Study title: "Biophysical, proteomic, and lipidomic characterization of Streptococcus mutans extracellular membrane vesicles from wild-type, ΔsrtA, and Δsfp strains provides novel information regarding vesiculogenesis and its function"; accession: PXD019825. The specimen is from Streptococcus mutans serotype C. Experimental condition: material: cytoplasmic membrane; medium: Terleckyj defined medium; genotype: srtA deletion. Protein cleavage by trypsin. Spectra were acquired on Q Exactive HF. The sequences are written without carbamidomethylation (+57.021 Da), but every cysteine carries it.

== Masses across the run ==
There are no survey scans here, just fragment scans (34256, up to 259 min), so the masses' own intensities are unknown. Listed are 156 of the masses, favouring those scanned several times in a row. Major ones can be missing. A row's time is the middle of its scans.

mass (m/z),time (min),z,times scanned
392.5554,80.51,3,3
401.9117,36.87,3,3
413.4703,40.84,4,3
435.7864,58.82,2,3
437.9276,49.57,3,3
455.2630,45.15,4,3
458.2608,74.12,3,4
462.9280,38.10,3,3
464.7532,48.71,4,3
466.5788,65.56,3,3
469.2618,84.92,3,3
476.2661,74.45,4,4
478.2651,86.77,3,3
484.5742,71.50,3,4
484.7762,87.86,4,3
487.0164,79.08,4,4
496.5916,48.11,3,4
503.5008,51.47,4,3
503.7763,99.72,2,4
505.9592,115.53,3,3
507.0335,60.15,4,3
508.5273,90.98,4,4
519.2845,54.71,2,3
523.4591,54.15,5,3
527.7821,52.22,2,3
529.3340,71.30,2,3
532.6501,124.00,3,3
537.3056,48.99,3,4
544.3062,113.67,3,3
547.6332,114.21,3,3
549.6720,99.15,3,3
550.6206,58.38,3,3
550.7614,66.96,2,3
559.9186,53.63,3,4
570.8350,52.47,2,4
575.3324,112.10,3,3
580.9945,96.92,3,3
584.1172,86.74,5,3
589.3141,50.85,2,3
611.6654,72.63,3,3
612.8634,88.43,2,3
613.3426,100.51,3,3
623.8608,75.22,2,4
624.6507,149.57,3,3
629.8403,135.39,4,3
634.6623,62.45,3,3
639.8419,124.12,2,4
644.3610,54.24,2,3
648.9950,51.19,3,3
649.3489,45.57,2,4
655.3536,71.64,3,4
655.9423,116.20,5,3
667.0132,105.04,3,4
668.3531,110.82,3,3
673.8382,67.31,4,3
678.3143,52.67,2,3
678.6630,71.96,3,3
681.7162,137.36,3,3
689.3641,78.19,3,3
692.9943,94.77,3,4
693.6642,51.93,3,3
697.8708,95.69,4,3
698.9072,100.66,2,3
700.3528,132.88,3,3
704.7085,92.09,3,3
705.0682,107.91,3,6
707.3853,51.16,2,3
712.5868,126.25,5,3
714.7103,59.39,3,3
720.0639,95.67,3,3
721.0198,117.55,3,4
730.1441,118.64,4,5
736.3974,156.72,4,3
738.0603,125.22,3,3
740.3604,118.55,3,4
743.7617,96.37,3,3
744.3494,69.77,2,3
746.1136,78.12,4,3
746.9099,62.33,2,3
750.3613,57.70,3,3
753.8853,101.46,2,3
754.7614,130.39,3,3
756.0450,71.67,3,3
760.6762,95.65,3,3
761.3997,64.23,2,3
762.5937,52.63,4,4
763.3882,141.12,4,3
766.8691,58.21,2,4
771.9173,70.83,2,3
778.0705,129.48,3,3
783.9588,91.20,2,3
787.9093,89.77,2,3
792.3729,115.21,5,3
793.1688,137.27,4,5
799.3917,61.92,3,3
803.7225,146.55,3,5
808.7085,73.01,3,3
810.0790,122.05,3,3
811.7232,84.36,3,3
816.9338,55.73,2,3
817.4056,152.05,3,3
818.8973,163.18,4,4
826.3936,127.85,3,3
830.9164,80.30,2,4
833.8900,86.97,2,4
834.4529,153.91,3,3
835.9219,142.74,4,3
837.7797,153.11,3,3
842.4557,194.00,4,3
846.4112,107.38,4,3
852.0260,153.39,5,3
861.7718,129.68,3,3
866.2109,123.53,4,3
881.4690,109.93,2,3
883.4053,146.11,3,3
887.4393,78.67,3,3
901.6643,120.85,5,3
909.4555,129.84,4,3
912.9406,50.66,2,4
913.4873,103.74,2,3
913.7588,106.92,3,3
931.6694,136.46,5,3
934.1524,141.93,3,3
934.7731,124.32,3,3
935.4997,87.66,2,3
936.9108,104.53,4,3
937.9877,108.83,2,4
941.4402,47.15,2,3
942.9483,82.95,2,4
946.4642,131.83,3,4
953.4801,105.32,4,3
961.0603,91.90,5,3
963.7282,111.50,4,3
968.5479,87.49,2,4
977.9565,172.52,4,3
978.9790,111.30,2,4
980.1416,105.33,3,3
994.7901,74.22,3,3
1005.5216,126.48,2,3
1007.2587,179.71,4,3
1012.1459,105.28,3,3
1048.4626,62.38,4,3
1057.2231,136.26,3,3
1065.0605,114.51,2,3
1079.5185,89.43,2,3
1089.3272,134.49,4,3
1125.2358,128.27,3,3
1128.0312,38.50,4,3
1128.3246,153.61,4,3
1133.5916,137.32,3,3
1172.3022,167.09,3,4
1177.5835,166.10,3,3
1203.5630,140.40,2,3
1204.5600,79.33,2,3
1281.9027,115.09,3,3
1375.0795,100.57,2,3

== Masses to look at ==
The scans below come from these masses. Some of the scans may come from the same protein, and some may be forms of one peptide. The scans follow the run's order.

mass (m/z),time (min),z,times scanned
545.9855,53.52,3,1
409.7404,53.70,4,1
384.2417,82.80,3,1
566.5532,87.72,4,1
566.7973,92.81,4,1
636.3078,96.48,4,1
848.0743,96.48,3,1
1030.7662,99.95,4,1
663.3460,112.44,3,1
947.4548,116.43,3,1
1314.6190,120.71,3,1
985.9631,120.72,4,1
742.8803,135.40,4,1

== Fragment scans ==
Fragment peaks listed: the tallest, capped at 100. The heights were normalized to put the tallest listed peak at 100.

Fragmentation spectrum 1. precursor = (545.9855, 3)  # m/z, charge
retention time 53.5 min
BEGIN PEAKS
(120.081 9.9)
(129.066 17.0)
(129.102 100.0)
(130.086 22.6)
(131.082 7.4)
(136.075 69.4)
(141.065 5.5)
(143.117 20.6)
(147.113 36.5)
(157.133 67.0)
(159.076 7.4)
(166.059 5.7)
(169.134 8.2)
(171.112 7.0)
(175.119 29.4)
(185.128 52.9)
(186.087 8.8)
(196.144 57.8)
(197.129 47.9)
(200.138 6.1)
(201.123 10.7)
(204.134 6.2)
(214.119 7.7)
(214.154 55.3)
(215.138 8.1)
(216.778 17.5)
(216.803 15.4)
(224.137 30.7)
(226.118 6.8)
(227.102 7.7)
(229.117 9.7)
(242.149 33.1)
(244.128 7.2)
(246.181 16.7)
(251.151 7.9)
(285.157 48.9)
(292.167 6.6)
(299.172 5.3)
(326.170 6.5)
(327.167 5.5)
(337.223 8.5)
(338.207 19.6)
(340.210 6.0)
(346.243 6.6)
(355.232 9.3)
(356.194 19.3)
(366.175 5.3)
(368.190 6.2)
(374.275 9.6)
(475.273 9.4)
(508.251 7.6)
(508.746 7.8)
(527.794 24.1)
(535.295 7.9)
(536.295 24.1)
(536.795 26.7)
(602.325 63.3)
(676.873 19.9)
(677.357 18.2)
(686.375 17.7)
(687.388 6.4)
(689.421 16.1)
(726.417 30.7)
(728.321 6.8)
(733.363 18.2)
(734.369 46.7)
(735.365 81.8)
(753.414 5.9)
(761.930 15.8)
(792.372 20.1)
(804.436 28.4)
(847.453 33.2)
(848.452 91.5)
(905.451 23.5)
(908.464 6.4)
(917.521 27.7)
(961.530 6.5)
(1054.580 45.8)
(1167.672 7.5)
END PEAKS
Candidate peptides: {"LAVNAIHLDVTDKVK": "very high, 99%"}
From: ATP-dependent Clp protease ATP-binding subunit (IGS65_005135, A0AAX1JZI0)
Matched peaks:
129.102: y1-18
130.086: y1-17
147.113: y1
157.133: a2
185.128: b2
246.181: y2
285.157: internal-AVN
299.172: internal-NAI
356.194: internal-AVNA
366.175: internal-HLD
374.275: y3
527.794: y9(2+)
676.873: y12(2+)
687.388: b13-17(2+)
689.421: y6
726.417: y13(2+)
753.414: y14-17(2+)
761.930: y14(2+)
804.436: y7
917.521: y8
1054.580: y9
1167.672: y10
Looks chimeric with: SAYKDYKPEVTAQVIQLDSEDKAK (5+, m/z 546.08): b2 159.076, y3 346.243, b6 728.321, y7 792.372, y8 905.451

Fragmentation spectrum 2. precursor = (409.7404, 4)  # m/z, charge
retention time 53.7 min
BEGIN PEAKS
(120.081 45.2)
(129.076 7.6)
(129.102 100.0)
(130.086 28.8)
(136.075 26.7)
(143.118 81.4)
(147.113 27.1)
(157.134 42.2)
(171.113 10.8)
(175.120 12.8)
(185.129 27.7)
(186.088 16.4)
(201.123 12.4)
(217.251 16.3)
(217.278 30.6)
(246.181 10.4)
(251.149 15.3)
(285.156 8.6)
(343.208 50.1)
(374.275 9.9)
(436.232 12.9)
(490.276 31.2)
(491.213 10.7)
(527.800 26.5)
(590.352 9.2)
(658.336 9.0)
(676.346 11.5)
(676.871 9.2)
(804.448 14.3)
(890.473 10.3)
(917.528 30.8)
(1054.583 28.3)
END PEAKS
Same neutral mass as scan 1, in a different charge state and at about the same time. The peaks in common include scan 1's y1, y2, y3, y7, y8, y9, y9(2+) and y12(2+).
Candidate peptides: {"LAVNAIHLDVTDKVK": "very high, 99%"}
From: ATP-dependent Clp protease ATP-binding subunit (IGS65_005135, A0AAX1JZI0)
Matched peaks:
129.102: y1-18
130.086: y1-17
147.113: y1
157.134: a2
185.129: b2
246.181: y2
285.156: internal-AVN
374.275: y3
436.232: internal-NAIH
527.800: y9(2+)
590.352: y5
676.871: y12(2+)
804.448: y7
917.528: y8
1054.583: y9

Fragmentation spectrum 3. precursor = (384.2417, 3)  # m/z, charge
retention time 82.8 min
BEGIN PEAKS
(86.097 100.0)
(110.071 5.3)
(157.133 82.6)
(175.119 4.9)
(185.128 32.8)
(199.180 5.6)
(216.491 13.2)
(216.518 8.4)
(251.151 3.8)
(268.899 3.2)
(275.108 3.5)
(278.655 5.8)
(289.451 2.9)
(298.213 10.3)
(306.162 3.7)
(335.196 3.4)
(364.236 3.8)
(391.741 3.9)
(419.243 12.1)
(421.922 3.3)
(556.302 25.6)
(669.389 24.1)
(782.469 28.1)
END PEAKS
Candidate peptides: {"ALAILLHLMR": "very high, 99%"}
From: Glucan 1,6-alpha-glucosidase (dexB, Q99040)
Matched peaks:
86.097: imm(L/I)
110.071: imm(H)
157.133: a2
175.119: y1
185.128: b2
251.151: internal-LH
278.655: y4(2+)
298.213: internal-LAI
306.162: y2
335.196: y5(2+)
364.236: internal-LLH
391.741: y6(2+)
419.243: y3
556.302: y4
669.389: y5
782.469: y6

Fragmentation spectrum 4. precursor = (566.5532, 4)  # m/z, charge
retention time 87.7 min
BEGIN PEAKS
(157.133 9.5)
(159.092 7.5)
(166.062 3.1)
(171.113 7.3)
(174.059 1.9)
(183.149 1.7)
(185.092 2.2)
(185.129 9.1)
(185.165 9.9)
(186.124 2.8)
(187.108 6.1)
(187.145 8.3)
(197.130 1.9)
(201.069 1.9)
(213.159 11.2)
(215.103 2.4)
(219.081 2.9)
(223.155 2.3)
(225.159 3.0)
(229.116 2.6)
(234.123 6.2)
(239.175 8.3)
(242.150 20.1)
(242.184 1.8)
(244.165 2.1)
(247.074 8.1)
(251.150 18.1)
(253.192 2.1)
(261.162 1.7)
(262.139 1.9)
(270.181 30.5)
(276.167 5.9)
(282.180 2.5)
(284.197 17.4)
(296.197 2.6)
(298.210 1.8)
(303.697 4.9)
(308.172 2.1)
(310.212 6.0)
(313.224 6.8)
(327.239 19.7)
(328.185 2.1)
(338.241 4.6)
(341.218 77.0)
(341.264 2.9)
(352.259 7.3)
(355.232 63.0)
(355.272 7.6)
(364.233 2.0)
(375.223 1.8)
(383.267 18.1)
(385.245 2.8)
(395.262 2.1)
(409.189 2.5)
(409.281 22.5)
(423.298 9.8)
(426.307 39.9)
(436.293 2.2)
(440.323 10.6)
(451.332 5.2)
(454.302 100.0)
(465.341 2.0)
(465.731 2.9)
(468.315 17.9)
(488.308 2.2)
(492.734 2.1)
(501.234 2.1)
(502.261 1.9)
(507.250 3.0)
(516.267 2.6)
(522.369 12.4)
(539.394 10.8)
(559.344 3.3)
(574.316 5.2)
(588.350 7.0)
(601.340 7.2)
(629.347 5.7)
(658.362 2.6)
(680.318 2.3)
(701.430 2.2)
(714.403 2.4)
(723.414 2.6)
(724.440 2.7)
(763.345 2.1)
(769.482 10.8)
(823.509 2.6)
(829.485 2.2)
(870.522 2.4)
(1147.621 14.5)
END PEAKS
Candidate peptides: {"MDVIDMIGKIPAQHIVSNGPK": "high, 90%"}
From: Glucan 1,6-alpha-glucosidase (dexB, Q99040)
Matched peaks:
219.081: a2
244.165: y2
247.074: b2
502.261: y5
574.316: y11(2+)
723.414: y14(2+)
1147.621: y11
Looks chimeric with: KLAQFLQTPIAIIDK (3+, m/z 567.01): b2 242.184, y2 262.139, b3 313.224, y3 375.223, y4 488.308, y5 559.344, b5 588.350, b6 701.430, y7 769.482

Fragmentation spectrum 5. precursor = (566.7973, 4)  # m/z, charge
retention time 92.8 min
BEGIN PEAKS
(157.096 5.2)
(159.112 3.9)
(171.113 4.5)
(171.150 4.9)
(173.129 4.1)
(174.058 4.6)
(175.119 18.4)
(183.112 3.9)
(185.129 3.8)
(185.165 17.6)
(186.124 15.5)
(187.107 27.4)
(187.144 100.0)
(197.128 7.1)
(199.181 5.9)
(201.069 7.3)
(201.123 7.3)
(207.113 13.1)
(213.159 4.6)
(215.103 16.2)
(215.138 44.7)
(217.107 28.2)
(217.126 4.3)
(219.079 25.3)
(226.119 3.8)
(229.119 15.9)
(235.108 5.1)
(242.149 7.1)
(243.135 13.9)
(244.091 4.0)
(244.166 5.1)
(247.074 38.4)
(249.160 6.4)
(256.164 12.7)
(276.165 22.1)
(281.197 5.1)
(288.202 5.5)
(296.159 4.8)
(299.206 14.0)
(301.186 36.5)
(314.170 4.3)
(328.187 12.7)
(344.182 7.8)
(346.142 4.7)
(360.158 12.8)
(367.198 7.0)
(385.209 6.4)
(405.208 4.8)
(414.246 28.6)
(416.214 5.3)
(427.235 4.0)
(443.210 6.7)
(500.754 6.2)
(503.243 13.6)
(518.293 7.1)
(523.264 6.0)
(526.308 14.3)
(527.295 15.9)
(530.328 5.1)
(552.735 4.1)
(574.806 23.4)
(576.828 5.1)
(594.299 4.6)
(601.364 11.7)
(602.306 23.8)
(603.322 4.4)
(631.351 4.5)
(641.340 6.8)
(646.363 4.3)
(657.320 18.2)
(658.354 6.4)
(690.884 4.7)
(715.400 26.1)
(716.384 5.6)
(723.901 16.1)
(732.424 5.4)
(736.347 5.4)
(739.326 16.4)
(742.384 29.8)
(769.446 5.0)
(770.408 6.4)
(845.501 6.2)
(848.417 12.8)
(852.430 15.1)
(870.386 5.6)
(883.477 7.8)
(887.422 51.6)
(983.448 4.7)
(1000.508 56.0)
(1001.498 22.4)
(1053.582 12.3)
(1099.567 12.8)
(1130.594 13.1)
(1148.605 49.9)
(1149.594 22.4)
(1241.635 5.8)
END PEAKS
Compared with scan 4, this peptide measures about 0.98 Da heavier. Shared peaks include that scan's b2 and y2. Shifted by that mass, divided by the ion's charge: that scan's y5 to 503.243, y11 to 1148.605, y11(2+) to 574.806, y14(2+) to 723.901.
Candidate peptides: {"MDVIDMIGKIPAQHIVSN(deam)GPK": "very high, 99%"}
From: Glucan 1,6-alpha-glucosidase (dexB, Q99040)
Matched peaks:
219.079: a2
244.166: y2
247.074: b2
299.206: internal-IGK
301.186: y3
328.187: internal-DVI
346.142: b3
360.158: internal-IDM
416.214: y4
443.210: internal-DVID
503.243: y5
574.806: y11(2+)
602.306: y6
631.351: y12(2+)
646.363: internal-PAQHIV
715.400: y7
723.901: y14(2+)
1099.567: b10-17
1130.594: y11-18
1148.605: y11

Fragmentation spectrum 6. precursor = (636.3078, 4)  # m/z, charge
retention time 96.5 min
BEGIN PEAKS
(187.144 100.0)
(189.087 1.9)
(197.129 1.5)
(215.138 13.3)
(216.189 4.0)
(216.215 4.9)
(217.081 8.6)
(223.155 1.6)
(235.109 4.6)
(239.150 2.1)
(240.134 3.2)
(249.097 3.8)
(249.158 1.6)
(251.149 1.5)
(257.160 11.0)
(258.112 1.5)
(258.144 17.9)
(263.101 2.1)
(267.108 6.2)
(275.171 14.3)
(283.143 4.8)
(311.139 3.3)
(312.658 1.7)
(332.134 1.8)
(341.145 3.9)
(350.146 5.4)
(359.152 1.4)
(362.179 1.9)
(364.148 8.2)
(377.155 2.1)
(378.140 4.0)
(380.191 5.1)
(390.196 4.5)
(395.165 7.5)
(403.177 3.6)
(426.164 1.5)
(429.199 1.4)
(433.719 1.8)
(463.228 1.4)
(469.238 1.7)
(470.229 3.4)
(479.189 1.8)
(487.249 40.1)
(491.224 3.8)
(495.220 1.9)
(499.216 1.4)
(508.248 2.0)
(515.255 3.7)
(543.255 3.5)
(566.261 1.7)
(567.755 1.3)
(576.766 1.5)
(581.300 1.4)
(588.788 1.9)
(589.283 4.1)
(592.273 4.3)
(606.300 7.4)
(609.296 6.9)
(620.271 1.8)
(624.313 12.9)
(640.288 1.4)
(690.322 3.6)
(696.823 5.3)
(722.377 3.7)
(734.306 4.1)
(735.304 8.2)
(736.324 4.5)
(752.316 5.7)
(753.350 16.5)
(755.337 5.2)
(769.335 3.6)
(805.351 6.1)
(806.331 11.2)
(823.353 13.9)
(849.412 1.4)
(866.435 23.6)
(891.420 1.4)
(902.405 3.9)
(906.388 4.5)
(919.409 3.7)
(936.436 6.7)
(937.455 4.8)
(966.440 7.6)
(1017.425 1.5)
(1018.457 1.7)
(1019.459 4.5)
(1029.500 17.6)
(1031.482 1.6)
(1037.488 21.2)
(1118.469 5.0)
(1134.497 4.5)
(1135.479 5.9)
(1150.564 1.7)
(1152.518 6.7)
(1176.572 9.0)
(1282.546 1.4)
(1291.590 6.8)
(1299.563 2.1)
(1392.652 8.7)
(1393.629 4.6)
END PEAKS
Candidate peptides: {"TIQEHIEDAITDFYLEHPDQK": "very high, 99%"}
From: ATP-dependent Clp protease ATP-binding subunit (IGS65_005135, A0AAX1JZI0)
Matched peaks:
187.144: a2
189.087: internal-TD-28
197.129: b2-18
215.138: b2
217.081: internal-TD
223.155: internal-HI-28
249.097: internal-EH-18
251.149: internal-HI
257.160: y2-18
258.144: y2-17
263.101: internal-DF
267.108: internal-EH
275.171: y2
283.143: internal-FY-28
311.139: internal-FY
312.658: y5(2+)
341.145: internal-PDQ
350.146: internal-HPD
362.179: internal-EHI-18
364.148: internal-TDF
377.155: internal-QEH-18
380.191: internal-EHI
390.196: y3
395.165: internal-QEH
426.164: internal-DFY
429.199: internal-IEDA
433.719: y7(2+)
469.238: y4-18
470.229: y4-17
479.189: internal-EHPD
487.249: y4
495.220: internal-HIED
508.248: internal-IQEH
515.255: y8(2+)
543.255: internal-YLEH
581.300: a5
588.788: y9(2+)
592.273: b5-17
606.300: y5-18
609.296: b5
624.313: y5
696.823: y11(2+)
722.377: b6
736.324: y6-17
753.350: y6
849.412: y7-17
866.435: y7
902.405: y15-17(2+)
966.440: b8
1029.500: y8
1037.488: b9
1150.564: b10
1176.572: y9
1291.590: y10
1392.652: y11

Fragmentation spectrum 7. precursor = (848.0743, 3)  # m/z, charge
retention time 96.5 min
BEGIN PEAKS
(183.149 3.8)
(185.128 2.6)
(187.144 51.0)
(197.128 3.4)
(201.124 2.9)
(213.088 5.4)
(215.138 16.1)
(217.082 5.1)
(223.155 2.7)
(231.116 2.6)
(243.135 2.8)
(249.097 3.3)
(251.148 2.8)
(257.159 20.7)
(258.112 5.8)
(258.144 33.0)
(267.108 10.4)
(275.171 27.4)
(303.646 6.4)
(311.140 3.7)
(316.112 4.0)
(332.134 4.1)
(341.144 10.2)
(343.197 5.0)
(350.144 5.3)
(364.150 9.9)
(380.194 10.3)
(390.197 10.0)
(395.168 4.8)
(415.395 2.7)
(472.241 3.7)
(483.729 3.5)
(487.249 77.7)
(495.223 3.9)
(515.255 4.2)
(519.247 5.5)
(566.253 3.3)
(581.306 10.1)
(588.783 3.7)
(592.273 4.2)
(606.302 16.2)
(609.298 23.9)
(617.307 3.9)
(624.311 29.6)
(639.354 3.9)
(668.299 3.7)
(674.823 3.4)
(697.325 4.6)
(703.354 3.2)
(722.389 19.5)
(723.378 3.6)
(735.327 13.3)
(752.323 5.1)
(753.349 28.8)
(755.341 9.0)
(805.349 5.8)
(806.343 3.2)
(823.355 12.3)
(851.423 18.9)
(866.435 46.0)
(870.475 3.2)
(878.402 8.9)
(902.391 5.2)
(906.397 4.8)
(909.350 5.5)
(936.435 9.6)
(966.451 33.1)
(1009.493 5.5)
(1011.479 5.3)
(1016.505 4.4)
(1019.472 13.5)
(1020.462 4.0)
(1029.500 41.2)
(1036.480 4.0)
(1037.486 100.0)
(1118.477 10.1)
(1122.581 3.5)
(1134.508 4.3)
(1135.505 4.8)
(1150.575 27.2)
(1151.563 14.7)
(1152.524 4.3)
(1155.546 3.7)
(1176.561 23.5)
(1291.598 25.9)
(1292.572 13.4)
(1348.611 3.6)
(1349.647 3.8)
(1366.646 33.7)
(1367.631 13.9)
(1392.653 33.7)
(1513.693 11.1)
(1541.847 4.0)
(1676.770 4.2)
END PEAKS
Same neutral mass as scan 6, at another charge and at about the same time. The peaks in common include that scan's y6, y7, y8, y8(2+), y9, y9(2+), y10 and y11.
Candidate peptides: {"TIQEHIEDAITDFYLEHPDQK": "very high, 99%"}
From: ATP-dependent Clp protease ATP-binding subunit (IGS65_005135, A0AAX1JZI0)
Matched peaks:
185.128: internal-AI
187.144: a2
197.128: b2-18
213.088: internal-PD
215.138: b2
217.082: internal-TD
223.155: internal-HI-28
243.135: internal-IE
249.097: internal-EH-18
251.148: internal-HI
257.159: y2-18
258.144: y2-17
267.108: internal-EH
275.171: y2
311.140: internal-FY
316.112: internal-EDA
341.144: internal-PDQ
343.197: b3
350.144: internal-HPD
364.150: internal-TDF
380.194: internal-EHI
390.197: y3
395.168: internal-QEH
472.241: b4
483.729: b8(2+)
487.249: y4
495.223: internal-HIED
515.255: y8(2+)
519.247: b9(2+)
581.306: a5
588.783: y9(2+)
592.273: b5-17
606.302: y5-18
609.298: b5
617.307: b11-18(2+)
624.311: y5
674.823: b12-18(2+)
722.389: b6
753.349: y6
851.423: b7
866.435: y7
902.391: y15-17(2+)
966.451: b8
1009.493: a9
1011.479: y8-18
1019.472: b9-18
1020.462: b9-17
1029.500: y8
1037.486: b9
1122.581: a10
1134.508: b19(2+)
1150.575: b10
1155.546: y19-18(2+)
1176.561: y9
1291.598: y10
1366.646: b12
1392.653: y11
1513.693: b13
1676.770: b14

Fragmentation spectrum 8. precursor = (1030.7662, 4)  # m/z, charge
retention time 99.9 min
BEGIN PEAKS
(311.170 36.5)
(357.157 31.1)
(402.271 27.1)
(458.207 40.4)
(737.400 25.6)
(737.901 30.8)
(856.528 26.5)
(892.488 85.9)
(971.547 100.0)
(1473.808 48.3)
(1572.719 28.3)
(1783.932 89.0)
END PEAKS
Candidate peptides: {"TPMQWDASQNAGFSTADKTWLPVNPNYKDINVQAALK": "low, 60%", "other": "low, 40%"}
From: Glucan 1,6-alpha-glucosidase (dexB, Q99040), if the peptide is right
Matched peaks:
311.170: internal-PVN
357.157: internal-PMQ
402.271: y4
458.207: b4
737.400: y13(2+)
737.901: y13(2+) iso1
856.528: y8
892.488: y16(2+)
971.547: y9
1473.808: y13

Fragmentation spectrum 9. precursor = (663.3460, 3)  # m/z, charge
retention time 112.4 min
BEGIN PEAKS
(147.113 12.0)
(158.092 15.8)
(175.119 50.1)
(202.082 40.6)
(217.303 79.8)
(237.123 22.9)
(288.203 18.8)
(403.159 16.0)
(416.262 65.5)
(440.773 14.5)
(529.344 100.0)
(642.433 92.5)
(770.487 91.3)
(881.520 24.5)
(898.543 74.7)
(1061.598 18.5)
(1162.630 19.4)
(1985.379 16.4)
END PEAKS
Candidate peptides: {"NSNSIFYTYQQLIQLR": "very high, 99%"}
From: Glucan 1,6-alpha-glucosidase (dexB, Q99040)
Matched peaks:
158.092: y1-17
175.119: y1
202.082: b2
288.203: y2
403.159: b4
416.262: y3
529.344: y4
642.433: y5
770.487: y6
881.520: y7-17
898.543: y7
1061.598: y8

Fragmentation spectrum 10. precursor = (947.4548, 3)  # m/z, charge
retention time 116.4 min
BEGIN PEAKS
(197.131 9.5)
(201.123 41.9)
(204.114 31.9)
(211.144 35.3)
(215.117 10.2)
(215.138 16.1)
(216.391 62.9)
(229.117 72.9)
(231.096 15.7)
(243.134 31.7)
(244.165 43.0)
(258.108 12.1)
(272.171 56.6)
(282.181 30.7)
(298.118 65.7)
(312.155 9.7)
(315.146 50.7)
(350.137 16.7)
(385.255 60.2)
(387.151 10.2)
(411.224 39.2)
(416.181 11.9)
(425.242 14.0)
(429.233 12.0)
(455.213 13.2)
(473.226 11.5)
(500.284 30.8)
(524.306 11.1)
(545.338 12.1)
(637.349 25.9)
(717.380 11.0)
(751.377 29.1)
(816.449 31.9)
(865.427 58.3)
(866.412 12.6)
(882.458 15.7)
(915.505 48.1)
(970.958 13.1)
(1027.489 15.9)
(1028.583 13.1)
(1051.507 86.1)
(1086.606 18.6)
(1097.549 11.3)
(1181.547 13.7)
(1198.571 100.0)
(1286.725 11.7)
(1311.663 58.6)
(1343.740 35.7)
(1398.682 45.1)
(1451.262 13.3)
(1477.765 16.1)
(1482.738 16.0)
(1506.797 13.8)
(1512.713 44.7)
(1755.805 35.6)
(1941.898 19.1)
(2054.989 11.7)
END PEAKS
Candidate peptides: {"WQTELELGQGWNSLFWNNHDLPR": "very high, 99%"}
From: Glucan 1,6-alpha-glucosidase (dexB, Q99040)
Matched peaks:
201.123: internal-SL
211.144: internal-LP
215.138: internal-EL-28
229.117: internal-DL
231.096: internal-TE
243.134: internal-EL
272.171: y2
298.118: b2-17
315.146: b2
385.255: y3
473.226: internal-TELE
500.284: y4
637.349: y5
751.377: y6
865.427: y7
970.958: y16(2+)
1027.489: y17(2+)
1051.507: y8
1181.547: y9-17
1198.571: y9
1311.663: y10
1398.682: y11
1512.713: y12
1755.805: y14

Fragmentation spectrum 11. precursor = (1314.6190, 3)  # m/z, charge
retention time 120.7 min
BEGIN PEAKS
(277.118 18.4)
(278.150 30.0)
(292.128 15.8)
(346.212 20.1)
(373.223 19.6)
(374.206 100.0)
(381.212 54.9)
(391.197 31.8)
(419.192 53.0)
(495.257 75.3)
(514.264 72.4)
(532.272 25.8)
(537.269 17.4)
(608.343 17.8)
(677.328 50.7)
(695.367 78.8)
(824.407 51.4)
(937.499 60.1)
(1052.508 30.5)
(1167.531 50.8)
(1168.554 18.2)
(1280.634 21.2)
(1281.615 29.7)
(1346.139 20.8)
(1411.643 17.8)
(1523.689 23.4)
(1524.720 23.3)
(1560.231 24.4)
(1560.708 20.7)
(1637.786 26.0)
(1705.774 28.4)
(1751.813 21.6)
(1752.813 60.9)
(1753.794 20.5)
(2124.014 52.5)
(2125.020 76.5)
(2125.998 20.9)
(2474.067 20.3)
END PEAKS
Candidate peptides: {"GTPYIYQGEEIGMTNYPFKDLN(deam)ELDDIESLNYAK": "high, 95%"}
From: Glucan 1,6-alpha-glucosidase (dexB, Q99040)
Matched peaks:
292.128: internal-YQ
373.223: internal-PFK
374.206: internal-PYI
381.212: y3
391.197: a4
419.192: b4
495.257: y4
514.264: b5-18
532.272: b5
537.269: internal-PYIY
608.343: y5
677.328: b6-18
695.367: y6
824.407: y7
937.499: y8
1052.508: y9
1167.531: y10
1280.634: y11
1346.139: y23(2+)
1523.689: b14-17
1524.720: y13
1560.231: y27(2+)
1637.786: y14
1705.774: y29(2+)
1752.813: y15
1753.794: y30-17(2+)
2125.020: y18

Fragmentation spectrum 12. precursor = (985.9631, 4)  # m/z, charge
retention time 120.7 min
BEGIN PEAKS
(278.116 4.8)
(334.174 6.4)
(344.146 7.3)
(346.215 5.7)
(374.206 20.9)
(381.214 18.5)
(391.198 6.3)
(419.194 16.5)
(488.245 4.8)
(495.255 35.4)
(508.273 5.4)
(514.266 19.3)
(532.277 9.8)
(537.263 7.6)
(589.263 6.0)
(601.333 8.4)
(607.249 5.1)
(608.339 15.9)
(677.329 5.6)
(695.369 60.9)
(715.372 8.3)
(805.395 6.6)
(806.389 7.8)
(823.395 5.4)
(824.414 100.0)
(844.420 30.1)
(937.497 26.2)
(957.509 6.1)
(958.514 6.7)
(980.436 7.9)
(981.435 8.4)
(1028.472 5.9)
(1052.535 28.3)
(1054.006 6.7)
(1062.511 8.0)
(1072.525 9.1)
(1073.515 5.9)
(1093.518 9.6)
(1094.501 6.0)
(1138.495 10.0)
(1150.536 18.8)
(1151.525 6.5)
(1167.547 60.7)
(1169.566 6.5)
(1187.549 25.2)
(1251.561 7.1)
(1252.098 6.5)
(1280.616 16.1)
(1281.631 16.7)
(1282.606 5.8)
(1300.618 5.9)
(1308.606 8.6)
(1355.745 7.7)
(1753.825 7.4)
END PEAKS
Compared with scan 11, this peptide measures about 1.01 Da lighter. Shared peaks include scan 11's y3, y4, y5, y6, y7, y8, y10 and y11.
Candidate peptides: {"GTPYIYQGEEIGMTNYPFKDLNELDDIESLNYAK": "high, 90%"}
From: Glucan 1,6-alpha-glucosidase (dexB, Q99040)
Matched peaks:
344.146: internal-LDD
374.206: internal-PYI
381.214: y3
391.198: a4
419.194: b4
495.255: y4
514.266: b5-18
532.277: b5
601.333: internal-PFKDL
608.339: y5
677.329: b6-18
695.369: y6
715.372: internal-PFKDLN
805.395: b7-18
823.395: b7
824.414: y7
937.497: y8
1052.535: y9
1054.006: y18-17(2+)
1062.511: y18(2+)
1138.495: b10
1150.536: y10-17
1167.547: y10
1280.616: y11
1281.631: y11 iso1
1308.606: b12

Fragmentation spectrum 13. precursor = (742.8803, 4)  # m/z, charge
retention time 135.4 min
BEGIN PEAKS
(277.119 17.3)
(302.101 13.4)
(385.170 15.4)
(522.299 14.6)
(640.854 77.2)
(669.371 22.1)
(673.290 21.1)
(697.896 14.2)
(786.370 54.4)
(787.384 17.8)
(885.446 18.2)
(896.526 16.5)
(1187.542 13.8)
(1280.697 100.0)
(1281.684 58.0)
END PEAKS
Candidate peptides: {"KENDWLVDADFELLPTADKVFAYLR": "high, 90%"}
From: Glucan 1,6-alpha-glucosidase (dexB, Q99040)
Matched peaks:
277.119: internal-FE
385.170: internal-PTAD
522.299: y4
640.854: y11(2+)
669.371: y5
673.290: b5
786.370: b6
885.446: b7
896.526: y7
1280.697: y11

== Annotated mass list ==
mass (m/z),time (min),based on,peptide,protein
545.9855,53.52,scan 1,LAVNAIHLDVTDKVK,ATP-dependent Clp protease ATP-binding subunit (A0AAX1JZI0)
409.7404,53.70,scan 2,LAVNAIHLDVTDKVK,ATP-dependent Clp protease ATP-binding subunit (A0AAX1JZI0)
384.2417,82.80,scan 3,ALAILLHLMR,dexB
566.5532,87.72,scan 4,MDVIDMIGKIPAQHIVSNGPK,dexB
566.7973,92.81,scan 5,MDVIDMIGKIPAQHIVSN(deam)GPK,dexB
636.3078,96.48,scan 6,TIQEHIEDAITDFYLEHPDQK,ATP-dependent Clp protease ATP-binding subunit (A0AAX1JZI0)
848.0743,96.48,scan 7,TIQEHIEDAITDFYLEHPDQK,ATP-dependent Clp protease ATP-binding subunit (A0AAX1JZI0)
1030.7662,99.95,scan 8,TPMQWDASQNAGFSTADKTWLPVNPNYKDINVQAALK (uncertain),"dexB, if the peptide is right"
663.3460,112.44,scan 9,NSNSIFYTYQQLIQLR,dexB
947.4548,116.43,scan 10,WQTELELGQGWNSLFWNNHDLPR,dexB
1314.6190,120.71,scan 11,GTPYIYQGEEIGMTNYPFKDLN(deam)ELDDIESLNYAK,dexB
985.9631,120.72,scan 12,GTPYIYQGEEIGMTNYPFKDLNELDDIESLNYAK,dexB
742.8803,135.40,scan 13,KENDWLVDADFELLPTADKVFAYLR,dexB

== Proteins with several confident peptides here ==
- Scans 1, 2, 6 and 7: 2 peptides of ATP-dependent Clp protease ATP-binding subunit (IGS65_005135, A0AAX1JZI0). These scans cover residues 670-684 and 704-724 of its 753 residues.
- Scans 3, 4, 5, 9, 10, 11, 12 and 13: 6 peptides of Glucan 1,6-alpha-glucosidase (dexB, Q99040). These scans cover residues 193-213, 294-316, 334-377 and 440-480 of its 536 residues. Scan 8 may belong here too.